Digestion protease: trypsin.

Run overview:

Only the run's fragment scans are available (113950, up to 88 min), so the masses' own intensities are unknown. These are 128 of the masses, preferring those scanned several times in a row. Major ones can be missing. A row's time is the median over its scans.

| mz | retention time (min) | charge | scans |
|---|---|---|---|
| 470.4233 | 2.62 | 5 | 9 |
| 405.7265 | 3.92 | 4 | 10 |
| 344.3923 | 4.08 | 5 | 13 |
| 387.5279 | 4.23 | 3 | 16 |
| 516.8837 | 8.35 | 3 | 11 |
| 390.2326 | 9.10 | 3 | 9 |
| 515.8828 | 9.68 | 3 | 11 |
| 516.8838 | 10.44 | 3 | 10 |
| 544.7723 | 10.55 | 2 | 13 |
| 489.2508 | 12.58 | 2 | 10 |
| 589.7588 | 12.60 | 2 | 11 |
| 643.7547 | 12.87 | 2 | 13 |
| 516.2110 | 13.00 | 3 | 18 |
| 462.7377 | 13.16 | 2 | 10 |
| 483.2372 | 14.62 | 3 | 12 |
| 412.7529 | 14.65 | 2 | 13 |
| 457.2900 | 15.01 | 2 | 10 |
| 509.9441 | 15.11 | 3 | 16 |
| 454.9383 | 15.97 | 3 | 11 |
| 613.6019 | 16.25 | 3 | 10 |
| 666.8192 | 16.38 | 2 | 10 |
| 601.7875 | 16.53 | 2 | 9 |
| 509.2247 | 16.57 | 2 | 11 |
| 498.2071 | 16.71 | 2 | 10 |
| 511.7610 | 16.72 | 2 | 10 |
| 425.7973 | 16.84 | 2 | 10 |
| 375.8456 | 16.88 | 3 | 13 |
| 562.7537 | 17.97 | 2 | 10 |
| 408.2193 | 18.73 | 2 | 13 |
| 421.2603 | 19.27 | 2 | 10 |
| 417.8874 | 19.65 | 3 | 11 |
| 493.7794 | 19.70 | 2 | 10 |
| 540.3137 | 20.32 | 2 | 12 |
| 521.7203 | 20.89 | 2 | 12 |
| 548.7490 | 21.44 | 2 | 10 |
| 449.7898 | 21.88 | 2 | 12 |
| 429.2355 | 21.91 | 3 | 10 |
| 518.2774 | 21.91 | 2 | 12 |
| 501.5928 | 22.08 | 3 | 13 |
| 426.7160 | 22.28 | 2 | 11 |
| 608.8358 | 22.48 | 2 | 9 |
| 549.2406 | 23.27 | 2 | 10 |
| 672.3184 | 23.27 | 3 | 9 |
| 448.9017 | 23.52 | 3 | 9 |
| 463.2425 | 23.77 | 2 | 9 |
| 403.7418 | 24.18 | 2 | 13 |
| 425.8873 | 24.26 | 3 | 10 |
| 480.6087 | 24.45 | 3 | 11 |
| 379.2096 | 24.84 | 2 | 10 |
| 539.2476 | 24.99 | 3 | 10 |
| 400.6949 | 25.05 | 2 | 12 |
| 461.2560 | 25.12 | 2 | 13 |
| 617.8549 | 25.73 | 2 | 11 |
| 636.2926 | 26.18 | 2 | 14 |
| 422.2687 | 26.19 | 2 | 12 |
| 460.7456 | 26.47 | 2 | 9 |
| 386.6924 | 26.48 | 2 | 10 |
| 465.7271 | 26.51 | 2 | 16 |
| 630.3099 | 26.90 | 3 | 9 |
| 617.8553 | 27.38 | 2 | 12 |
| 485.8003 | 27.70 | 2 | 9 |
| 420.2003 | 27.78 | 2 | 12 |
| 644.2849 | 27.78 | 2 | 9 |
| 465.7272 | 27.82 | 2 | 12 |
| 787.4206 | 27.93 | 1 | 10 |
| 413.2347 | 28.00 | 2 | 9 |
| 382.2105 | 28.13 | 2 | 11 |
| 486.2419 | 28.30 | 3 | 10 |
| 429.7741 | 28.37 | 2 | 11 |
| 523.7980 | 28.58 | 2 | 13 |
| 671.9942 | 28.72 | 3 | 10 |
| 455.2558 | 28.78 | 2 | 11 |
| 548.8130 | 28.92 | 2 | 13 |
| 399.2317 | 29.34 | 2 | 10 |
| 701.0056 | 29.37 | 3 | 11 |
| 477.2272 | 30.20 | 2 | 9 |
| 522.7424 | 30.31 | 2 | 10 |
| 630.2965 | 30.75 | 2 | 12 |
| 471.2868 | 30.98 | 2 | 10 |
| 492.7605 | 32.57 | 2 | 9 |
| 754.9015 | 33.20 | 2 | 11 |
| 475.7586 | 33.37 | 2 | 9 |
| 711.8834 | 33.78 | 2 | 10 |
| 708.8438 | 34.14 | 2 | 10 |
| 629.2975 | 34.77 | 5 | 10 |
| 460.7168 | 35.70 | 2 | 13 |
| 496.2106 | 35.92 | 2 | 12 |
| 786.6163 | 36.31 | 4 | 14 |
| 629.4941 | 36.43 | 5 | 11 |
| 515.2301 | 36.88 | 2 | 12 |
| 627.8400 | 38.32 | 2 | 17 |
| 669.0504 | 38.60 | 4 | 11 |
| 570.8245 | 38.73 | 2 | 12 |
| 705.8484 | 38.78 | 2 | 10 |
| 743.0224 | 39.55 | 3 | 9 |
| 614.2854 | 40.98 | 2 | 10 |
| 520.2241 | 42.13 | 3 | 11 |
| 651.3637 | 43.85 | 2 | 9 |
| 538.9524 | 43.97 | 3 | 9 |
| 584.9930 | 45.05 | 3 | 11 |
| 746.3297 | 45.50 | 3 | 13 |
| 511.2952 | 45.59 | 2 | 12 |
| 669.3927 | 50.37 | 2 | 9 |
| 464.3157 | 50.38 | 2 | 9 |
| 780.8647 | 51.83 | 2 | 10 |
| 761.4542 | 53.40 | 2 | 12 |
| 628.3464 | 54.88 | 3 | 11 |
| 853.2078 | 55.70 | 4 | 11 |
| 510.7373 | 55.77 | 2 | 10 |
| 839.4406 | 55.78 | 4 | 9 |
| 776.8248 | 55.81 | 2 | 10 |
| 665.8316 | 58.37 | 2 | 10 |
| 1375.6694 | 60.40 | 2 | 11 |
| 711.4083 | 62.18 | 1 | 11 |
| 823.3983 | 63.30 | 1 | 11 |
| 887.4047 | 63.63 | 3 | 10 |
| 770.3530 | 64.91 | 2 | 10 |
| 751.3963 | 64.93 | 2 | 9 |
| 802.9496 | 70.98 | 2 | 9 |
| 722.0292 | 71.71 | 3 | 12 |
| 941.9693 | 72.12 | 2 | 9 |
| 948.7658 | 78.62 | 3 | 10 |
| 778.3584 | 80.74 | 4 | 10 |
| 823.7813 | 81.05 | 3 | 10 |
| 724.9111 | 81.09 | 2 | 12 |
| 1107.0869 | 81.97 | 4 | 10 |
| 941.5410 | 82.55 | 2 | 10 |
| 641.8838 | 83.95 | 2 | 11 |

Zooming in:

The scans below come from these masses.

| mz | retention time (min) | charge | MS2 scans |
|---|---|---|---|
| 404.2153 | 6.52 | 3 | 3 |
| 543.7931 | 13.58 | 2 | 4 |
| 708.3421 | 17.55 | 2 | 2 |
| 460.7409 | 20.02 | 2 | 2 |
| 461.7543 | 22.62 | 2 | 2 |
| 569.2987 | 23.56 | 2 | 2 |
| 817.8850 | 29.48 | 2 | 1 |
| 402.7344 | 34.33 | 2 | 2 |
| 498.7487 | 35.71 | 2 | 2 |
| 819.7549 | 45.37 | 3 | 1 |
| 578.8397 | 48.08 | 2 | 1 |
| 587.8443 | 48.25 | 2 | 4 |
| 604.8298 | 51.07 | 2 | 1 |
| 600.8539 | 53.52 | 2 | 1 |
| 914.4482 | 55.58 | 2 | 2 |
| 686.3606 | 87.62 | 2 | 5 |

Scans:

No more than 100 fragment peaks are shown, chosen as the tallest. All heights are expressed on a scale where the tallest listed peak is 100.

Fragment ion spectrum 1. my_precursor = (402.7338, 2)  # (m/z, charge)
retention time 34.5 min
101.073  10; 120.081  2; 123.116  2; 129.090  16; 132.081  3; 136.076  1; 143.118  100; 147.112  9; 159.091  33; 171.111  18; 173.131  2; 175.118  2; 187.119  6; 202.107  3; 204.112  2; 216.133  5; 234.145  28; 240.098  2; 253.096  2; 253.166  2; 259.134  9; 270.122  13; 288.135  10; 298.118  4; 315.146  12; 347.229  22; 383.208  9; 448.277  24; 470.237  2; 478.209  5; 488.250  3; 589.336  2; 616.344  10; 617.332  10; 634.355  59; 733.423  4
Annotated peaks:
143.118 a2
147.112 y1
159.091 W immonium
171.111 b2
216.133 y2-H2O
234.145 y2
270.122 internal WT-H2O
288.135 internal WT
347.229 y3
448.277 y4
488.250 internal WTLS
616.344 y5-H2O
617.332 y5-NH3
634.355 y5
733.423 y6
Sequence: AVWTLSK
Est. probability: 0.99

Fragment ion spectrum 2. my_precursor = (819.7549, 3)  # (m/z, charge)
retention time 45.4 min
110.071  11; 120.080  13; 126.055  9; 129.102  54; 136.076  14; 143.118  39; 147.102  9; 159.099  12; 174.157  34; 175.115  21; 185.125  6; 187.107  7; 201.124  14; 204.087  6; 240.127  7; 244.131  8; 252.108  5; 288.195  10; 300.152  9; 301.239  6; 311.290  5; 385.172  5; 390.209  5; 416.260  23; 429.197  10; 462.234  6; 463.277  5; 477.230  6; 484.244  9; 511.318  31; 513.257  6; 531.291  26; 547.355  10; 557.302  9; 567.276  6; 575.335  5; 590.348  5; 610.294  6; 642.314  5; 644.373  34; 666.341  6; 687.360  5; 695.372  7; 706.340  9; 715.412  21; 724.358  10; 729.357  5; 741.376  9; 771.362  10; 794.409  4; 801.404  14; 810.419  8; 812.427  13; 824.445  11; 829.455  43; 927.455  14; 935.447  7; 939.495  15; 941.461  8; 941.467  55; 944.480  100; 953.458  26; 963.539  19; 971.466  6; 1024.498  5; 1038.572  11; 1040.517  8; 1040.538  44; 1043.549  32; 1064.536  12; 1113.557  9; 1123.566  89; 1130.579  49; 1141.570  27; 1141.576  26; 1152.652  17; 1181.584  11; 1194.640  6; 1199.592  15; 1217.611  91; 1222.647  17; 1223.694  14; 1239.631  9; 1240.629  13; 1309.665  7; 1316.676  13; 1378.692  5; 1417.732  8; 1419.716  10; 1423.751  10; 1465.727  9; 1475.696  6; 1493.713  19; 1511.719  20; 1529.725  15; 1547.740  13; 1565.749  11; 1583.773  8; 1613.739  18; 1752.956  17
Annotated peaks:
143.118 a2
187.107 internal VS
201.124 internal VT
300.152 b3
385.172 internal PASE
416.260 y3
429.197 b4
462.234 b9-H2O++
531.291 y4
557.302 b5
644.373 y5
715.412 y6
794.409 b8-H2O
812.427 b8
829.455 y7
927.455 y8-NH3
941.461 b9
944.480 y8
1040.517 b10
1043.549 y9
1113.557 y10-NH3
1123.566 b11-H2O
1130.579 y10
1141.576 b11
1199.592 y11-H2O
1217.611 y11
1222.647 b12-H2O
1240.629 b12
1309.665 b13-H2O
1316.676 y12
1417.732 y13
Sequence: AVEEKPASEVTVSSVDNALDQLR
Est. probability: 0.99

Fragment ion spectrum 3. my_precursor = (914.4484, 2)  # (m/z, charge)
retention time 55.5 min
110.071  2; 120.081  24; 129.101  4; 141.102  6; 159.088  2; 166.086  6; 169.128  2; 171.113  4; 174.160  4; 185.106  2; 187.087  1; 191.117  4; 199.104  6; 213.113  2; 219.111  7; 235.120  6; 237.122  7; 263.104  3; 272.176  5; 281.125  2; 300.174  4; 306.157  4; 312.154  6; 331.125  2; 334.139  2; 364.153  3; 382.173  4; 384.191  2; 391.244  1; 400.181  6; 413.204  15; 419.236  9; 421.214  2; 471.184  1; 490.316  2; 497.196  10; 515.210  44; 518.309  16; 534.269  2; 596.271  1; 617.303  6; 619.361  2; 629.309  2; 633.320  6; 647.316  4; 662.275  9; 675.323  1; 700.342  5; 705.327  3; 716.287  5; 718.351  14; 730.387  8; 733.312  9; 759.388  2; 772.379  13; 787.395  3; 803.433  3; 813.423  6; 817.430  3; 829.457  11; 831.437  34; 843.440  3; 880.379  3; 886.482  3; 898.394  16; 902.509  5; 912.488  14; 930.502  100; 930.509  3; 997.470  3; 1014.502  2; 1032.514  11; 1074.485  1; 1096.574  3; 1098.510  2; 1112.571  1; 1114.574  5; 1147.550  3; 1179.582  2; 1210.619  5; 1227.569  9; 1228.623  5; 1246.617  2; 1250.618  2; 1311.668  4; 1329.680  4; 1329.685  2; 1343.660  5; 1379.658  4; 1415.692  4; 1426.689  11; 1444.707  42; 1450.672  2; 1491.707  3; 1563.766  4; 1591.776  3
Annotated peaks:
110.071 H immonium
120.081 F immonium
166.086 y1
171.113 a2
199.104 b2
219.111 y2-H2O
235.120 internal PH
237.122 y2
263.104 internal DF
306.157 internal PHA
312.154 internal PVD
331.125 internal NTD
334.139 internal DFA
364.153 internal TDF
384.191 y3
400.181 internal PSNT
413.204 b4
419.236 internal PHAI
515.210 internal PSNTD
518.309 internal PHAIV
617.303 internal PVDPHA
629.309 b6-H2O
647.316 b6
662.275 internal PSNTDF
700.342 b7-H2O
718.351 b7
813.423 b8-H2O
831.437 b8
880.379 y8-H2O
898.394 y8
902.509 a9
912.488 b9-H2O
930.502 b9
997.470 y9
1096.574 b11-H2O
1210.619 b12-H2O
1228.623 b12
1311.668 b13-H2O
1329.680 b13
1415.692 y13
1426.689 b14-H2O
1444.707 b14
1591.776 b15
Sequence: TPVDPHAIVPSNTDFAF
Est. probability: 0.99

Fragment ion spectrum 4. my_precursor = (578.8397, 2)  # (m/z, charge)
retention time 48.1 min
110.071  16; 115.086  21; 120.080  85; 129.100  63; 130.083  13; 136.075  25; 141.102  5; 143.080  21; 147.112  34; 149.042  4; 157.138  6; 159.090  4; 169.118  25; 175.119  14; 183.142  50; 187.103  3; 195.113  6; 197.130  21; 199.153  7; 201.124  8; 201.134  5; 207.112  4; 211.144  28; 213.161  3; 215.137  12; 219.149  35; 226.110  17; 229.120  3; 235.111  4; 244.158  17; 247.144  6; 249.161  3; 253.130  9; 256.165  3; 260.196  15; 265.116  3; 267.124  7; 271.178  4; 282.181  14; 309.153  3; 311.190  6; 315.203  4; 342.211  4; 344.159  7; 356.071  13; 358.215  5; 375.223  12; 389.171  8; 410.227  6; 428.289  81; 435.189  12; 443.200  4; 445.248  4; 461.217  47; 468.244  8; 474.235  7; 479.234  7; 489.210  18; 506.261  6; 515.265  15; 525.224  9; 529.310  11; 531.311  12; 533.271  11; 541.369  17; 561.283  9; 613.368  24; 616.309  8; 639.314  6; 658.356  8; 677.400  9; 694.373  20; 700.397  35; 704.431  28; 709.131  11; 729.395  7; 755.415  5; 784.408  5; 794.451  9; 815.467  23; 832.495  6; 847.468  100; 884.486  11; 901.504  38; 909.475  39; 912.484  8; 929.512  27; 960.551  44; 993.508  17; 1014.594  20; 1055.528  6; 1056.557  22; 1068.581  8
Annotated peaks:
115.086 a2
136.075 Y immonium
143.080 b2
147.112 y1
256.165 b3
260.196 y2
282.181 internal LPA
428.289 y4
474.235 internal LS[Dehydrated]QY
541.369 y5
616.309 b6
704.431 y6
729.395 b7
815.467 y7-NH3
832.495 y7
884.486 y8-NH3
901.504 y8
1014.594 y9
Sequence: AALS[Dehydrated]QYLPALK
Est. probability: 0.90

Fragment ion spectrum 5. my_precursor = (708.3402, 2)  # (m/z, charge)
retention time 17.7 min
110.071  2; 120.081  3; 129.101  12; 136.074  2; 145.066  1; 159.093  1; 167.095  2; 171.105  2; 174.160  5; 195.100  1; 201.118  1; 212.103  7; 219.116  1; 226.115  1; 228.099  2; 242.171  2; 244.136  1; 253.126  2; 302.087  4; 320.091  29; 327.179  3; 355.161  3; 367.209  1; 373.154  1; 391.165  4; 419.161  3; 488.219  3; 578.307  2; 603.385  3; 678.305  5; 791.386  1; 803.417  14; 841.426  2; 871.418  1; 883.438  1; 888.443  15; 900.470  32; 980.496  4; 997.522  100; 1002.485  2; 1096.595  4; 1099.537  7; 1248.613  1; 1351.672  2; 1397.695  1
Annotated peaks:
120.081 F immonium
320.091 b3
355.161 b4-CH4SO
391.165 a4
419.161 b4
578.307 y5
803.417 y7
883.438 y8-NH3
900.470 y8
980.496 y9-NH3
997.522 y9
1096.595 y10
Sequence: N[Deamidated]GM[Oxidation]VPPPQQFAGR
Est. probability: 0.90

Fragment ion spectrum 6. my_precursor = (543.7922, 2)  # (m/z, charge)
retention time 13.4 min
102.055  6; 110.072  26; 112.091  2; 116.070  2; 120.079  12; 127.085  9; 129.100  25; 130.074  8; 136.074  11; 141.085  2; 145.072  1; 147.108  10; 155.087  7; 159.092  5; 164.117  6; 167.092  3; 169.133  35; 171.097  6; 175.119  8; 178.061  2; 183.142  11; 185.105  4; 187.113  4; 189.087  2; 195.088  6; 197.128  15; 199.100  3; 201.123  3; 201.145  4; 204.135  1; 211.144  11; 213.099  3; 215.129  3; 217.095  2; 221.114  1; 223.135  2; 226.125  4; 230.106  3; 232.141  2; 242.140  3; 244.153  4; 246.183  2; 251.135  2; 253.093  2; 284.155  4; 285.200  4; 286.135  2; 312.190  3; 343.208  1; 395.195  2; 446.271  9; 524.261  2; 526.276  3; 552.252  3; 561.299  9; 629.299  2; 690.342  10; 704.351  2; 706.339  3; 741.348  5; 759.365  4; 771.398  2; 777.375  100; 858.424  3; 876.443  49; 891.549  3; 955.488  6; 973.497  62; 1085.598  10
Annotated peaks:
102.055 E immonium
169.133 internal PV-CO
175.119 y1
197.128 internal PV
211.144 b2
232.141 y2
446.271 y4
561.299 y5
690.342 y6
759.365 y7-H2O
777.375 y7
858.424 y8-H2O
876.443 y8
955.488 y9-H2O
973.497 y9
Sequence: IPVSEDTLGR
Est. probability: 0.99

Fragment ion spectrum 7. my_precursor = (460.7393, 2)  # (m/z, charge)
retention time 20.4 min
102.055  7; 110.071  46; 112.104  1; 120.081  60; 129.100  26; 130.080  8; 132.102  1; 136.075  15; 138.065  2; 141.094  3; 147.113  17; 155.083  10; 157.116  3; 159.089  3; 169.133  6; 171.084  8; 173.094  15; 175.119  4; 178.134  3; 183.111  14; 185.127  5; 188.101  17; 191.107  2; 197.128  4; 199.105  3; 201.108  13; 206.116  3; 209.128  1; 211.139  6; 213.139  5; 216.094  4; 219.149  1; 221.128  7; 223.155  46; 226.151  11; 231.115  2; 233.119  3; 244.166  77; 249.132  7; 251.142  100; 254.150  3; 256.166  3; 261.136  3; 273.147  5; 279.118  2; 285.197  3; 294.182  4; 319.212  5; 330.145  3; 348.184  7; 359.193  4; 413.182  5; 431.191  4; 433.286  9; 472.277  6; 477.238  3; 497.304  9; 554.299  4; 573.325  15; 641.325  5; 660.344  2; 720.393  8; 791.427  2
Annotated peaks:
102.055 a1
120.081 F immonium
147.113 y1
173.094 a2
244.166 y2
330.145 b3-H2O
359.193 y3
431.191 b4-H2O
472.277 y4
477.238 internal FTLD
573.325 y5
720.393 y6
791.427 y7
Sequence: EAFTLDPK
Est. probability: 0.99

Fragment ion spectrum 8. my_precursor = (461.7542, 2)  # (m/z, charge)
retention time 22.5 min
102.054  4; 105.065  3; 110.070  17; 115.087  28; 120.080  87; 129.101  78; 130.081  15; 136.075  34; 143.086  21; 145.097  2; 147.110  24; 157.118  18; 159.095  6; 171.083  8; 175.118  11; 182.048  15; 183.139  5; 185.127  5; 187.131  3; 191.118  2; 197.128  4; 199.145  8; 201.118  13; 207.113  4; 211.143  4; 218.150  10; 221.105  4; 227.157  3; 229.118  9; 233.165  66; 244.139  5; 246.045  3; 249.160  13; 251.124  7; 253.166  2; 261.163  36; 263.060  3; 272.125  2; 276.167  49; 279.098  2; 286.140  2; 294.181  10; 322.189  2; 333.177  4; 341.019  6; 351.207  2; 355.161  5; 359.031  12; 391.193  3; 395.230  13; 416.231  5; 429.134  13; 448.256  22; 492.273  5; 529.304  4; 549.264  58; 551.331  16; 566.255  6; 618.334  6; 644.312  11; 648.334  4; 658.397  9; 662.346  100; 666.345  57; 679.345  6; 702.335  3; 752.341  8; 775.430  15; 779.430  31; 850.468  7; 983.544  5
Annotated peaks:
120.080 F immonium
175.118 y1
233.165 a2
261.163 b2
276.167 y2
391.193 y3
549.264 y5
662.346 y6
775.430 y7
Sequence: FLISADTR
Est. probability: 0.99

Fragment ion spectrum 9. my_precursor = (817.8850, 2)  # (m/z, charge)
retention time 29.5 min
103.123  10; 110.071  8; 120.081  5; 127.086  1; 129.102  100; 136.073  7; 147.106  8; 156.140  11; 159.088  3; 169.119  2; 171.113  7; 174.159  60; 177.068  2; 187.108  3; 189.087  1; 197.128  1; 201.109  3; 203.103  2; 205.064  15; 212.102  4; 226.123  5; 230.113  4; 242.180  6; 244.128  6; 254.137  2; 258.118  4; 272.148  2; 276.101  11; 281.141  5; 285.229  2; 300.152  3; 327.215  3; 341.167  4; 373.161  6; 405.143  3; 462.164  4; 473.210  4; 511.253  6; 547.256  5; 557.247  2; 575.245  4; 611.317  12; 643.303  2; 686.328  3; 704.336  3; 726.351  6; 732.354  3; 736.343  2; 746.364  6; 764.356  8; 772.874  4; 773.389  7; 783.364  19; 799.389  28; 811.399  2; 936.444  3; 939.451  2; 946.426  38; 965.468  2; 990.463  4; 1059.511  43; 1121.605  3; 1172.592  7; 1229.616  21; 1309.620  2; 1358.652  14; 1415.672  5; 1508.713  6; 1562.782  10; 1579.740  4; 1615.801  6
Annotated peaks:
136.073 Y immonium
177.068 a2
205.064 b2
212.102 b3-CH4SO
276.101 b3
405.143 b4
462.164 b5
511.253 b6-CH4SO
547.256 a6
575.245 b6
611.317 y5
783.364 y7
946.426 y8
1059.511 y9
1172.592 y10
1229.616 y11
1358.652 y12
Sequence: M[Oxidation]GAEGIIYGDSVSYR isolated at M+1
Est. probability: 0.99

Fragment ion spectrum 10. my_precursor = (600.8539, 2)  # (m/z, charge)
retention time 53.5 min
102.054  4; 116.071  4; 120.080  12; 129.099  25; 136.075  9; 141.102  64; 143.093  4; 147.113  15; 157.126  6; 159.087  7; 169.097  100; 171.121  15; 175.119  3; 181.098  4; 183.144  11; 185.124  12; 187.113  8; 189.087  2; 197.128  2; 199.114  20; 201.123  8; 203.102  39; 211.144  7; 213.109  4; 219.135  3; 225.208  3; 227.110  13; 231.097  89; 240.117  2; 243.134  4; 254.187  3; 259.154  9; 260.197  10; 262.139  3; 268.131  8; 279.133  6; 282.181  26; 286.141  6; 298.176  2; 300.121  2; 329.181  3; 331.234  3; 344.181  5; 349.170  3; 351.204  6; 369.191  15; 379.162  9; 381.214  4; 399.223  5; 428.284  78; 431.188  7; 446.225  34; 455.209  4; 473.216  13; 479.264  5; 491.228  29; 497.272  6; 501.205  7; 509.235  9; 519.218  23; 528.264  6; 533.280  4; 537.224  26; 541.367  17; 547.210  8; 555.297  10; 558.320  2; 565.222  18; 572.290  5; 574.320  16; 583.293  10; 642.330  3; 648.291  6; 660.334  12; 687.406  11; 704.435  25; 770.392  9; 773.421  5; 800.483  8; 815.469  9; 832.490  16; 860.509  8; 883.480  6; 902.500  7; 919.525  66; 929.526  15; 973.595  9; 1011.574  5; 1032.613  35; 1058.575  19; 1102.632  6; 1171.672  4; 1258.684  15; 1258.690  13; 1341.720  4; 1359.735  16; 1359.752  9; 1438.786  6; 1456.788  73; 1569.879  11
Compared with scan 4, this peptide measures about 44.03 Da heavier. Recurring here: that scan's y1, y2, y4, y5, y6 and y7. Shifted by that mass: that scan's b6 to 660.334, b7 to 773.421.
Annotated peaks:
136.075 Y immonium
141.102 a2
147.113 y1
169.097 b2
254.187 a3
260.197 y2
282.181 b3
329.181 internal LSQ
331.234 y3
351.204 b4-H2O
379.162 internal SQY
428.284 y4
479.264 b5-H2O
497.272 b5
541.367 y5
642.330 b6-H2O
660.334 b6
687.406 y6-NH3
704.435 y6
773.421 b7
815.469 y7-NH3
832.490 y7
902.500 y8-NH3
919.525 y8
1032.613 y9
Sequence: [Delta:H(2)C(2)]-AALSQYLPALK
Est. probability: 0.85

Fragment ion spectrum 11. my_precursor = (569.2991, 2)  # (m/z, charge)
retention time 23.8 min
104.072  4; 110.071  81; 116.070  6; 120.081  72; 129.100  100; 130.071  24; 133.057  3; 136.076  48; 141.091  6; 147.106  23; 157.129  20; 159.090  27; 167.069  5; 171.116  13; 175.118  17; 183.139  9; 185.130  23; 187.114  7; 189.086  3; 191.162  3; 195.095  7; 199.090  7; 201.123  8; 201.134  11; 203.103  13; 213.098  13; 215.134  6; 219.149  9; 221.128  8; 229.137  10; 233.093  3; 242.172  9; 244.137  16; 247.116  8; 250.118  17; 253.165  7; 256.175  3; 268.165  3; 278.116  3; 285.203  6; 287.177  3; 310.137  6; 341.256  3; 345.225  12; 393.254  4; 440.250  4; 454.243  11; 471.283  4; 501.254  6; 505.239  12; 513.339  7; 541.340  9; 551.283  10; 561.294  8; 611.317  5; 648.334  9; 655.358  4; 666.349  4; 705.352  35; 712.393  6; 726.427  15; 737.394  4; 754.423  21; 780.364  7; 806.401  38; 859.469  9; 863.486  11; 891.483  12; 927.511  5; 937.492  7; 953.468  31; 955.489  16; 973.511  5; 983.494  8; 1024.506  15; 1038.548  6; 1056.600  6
Annotated peaks:
120.081 F immonium
175.118 y1
185.130 b2
345.225 y3
561.294 y5
648.334 y6
705.352 y7
806.401 y8
953.468 y9
1024.506 y10
Sequence: IAFTGSTDIGR
Est. probability: 0.99

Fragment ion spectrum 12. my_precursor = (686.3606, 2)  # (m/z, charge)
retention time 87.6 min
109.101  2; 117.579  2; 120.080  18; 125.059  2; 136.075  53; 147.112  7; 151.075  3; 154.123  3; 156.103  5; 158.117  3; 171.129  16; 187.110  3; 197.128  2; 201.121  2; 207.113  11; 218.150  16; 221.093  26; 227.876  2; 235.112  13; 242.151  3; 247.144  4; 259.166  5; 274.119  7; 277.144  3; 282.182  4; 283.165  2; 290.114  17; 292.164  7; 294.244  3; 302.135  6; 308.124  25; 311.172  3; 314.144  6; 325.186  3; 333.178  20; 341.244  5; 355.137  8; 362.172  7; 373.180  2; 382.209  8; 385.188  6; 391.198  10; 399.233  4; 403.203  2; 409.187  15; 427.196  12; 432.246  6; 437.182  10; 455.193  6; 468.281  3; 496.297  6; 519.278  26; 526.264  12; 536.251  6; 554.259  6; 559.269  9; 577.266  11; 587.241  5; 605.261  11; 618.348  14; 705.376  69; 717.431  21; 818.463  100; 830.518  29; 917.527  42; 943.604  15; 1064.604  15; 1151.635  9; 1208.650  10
Annotated peaks: no assignments
Sequence: no confident match

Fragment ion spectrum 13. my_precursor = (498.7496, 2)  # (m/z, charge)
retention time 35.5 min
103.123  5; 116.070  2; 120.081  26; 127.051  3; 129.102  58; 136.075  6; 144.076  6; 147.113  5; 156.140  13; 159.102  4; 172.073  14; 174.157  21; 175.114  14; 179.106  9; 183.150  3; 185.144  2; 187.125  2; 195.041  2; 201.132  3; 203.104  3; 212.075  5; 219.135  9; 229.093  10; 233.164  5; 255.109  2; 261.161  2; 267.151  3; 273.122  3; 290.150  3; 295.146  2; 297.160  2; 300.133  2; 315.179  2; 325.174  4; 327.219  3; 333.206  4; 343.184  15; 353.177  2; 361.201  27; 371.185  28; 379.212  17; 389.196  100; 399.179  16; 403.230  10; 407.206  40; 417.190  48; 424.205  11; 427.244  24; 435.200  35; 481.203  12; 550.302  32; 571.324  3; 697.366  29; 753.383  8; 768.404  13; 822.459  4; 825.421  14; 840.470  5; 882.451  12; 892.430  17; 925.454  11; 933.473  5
Annotated peaks:
120.081 F immonium
144.076 a2
172.073 b2
229.093 b3
273.122 y2-NH3
290.150 y2
300.133 b4
403.230 y3
550.302 y4
697.366 y5
768.404 y6
825.421 y7
882.451 y8
Sequence: NGGAFFLDR
Est. probability: 0.99

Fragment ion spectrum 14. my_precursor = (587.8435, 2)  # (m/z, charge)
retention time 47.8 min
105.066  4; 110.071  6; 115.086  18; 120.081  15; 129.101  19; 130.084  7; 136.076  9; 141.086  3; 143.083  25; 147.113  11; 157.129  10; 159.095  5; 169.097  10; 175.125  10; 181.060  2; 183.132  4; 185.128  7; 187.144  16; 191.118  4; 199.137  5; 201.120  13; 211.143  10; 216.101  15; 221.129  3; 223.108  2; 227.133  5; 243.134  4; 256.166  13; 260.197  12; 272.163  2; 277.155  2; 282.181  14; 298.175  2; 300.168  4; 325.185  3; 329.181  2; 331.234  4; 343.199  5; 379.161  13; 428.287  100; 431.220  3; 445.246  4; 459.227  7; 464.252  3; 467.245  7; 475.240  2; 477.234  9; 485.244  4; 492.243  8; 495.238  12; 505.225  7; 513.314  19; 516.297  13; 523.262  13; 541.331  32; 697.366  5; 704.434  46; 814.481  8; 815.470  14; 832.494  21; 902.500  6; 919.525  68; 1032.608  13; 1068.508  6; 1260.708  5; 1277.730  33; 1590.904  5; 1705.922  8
Against scan 4, this peptide measures about 18.01 Da heavier. The peaks in common include that scan's b2, b3, y1, y2, y4, y6 and y7. Shifted by that mass: that scan's y8 to 919.525, y9 to 1032.608.
Annotated peaks:
115.086 a2
129.101 y1-H2O
136.076 Y immonium
143.083 b2
147.113 y1
169.097 internal PA
185.128 internal AL
211.143 internal LP
256.166 b3
260.197 y2
272.163 internal ALS
277.155 internal YL
282.181 internal LPA
325.185 b4-H2O
329.181 internal LSQ
331.234 y3
343.199 b4
379.161 internal SQY
428.287 y4
445.246 internal YLPA
492.243 internal LSQY
704.434 y6
815.470 y7-NH3
832.494 y7
902.500 y8-NH3
919.525 y8
1032.608 y9
Sequence: AALSQYLPALK
Est. probability: 0.99

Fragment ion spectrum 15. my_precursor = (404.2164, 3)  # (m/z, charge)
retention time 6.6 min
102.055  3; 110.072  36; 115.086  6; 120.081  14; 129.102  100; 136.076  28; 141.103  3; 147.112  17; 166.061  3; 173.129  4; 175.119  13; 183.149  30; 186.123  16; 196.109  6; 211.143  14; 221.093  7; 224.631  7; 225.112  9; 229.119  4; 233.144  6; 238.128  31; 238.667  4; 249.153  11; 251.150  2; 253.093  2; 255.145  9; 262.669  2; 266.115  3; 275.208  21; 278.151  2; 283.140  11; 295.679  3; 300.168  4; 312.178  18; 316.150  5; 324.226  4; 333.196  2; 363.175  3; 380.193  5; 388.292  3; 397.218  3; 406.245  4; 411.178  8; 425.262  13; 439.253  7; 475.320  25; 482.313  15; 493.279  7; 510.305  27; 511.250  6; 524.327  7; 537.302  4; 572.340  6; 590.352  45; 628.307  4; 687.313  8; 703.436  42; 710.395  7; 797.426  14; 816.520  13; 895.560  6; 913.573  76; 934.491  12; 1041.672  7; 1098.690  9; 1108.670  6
Annotated peaks:
110.072 H immonium
136.076 Y immonium
175.119 y1
262.669 y4++
312.178 y2
425.262 y3
524.327 y4
687.313 b6
710.395 y6
797.426 y7
934.491 y8
Sequence: YIHSADVLHR
Est. probability: 0.99

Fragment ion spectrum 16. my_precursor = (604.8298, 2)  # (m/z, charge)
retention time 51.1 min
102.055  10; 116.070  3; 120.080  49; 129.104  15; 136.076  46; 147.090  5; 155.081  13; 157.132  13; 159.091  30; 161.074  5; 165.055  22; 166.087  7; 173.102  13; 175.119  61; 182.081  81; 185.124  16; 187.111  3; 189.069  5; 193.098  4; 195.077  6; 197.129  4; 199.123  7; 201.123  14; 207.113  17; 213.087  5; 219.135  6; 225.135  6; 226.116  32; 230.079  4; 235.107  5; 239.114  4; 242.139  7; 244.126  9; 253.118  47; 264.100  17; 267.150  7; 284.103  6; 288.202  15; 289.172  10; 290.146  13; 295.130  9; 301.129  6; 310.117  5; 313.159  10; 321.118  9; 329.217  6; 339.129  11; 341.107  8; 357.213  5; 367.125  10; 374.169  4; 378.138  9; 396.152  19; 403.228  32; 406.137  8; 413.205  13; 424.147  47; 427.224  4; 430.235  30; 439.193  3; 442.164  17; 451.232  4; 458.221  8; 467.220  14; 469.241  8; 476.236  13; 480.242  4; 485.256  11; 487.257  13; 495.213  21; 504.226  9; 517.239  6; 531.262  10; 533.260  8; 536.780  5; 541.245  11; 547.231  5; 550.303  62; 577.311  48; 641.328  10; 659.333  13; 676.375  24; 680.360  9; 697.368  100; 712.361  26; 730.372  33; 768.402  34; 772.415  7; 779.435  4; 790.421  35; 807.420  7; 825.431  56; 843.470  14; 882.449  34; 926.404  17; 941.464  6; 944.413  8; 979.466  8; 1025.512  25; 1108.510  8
Annotated peaks:
136.076 Y immonium
155.081 b2-H2O
182.081 y1
226.116 b3-H2O
235.107 y2-H2O
244.126 b3
253.118 y2
329.217 a4
357.213 b4
641.328 b8-H2O
659.333 b8
712.361 b9-H2O
730.372 b9
Sequence: ATAISSAGALIAY
Est. probability: 0.99

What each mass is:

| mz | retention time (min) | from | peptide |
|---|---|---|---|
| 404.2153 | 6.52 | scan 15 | YIHSADVLHR |
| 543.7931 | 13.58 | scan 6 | IPVSEDTLGR |
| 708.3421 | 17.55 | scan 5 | N[Deamidated]GM[Oxidation]VPPPQQFAGR |
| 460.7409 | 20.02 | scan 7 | EAFTLDPK |
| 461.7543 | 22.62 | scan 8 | FLISADTR |
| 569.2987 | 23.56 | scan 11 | IAFTGSTDIGR |
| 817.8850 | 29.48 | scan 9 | M[Oxidation]GAEGIIYGDSVSYR isolated at M+1 |
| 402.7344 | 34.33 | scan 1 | AVWTLSK |
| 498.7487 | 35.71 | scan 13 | NGGAFFLDR |
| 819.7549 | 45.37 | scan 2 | AVEEKPASEVTVSSVDNALDQLR |
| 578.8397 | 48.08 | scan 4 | AALS[Dehydrated]QYLPALK |
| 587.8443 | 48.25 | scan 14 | AALSQYLPALK |
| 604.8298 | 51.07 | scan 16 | ATAISSAGALIAY |
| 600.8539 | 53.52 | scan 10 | [Delta:H(2)C(2)]-AALSQYLPALK |
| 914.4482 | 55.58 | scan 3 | TPVDPHAIVPSNTDFAF |
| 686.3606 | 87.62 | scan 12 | unknown |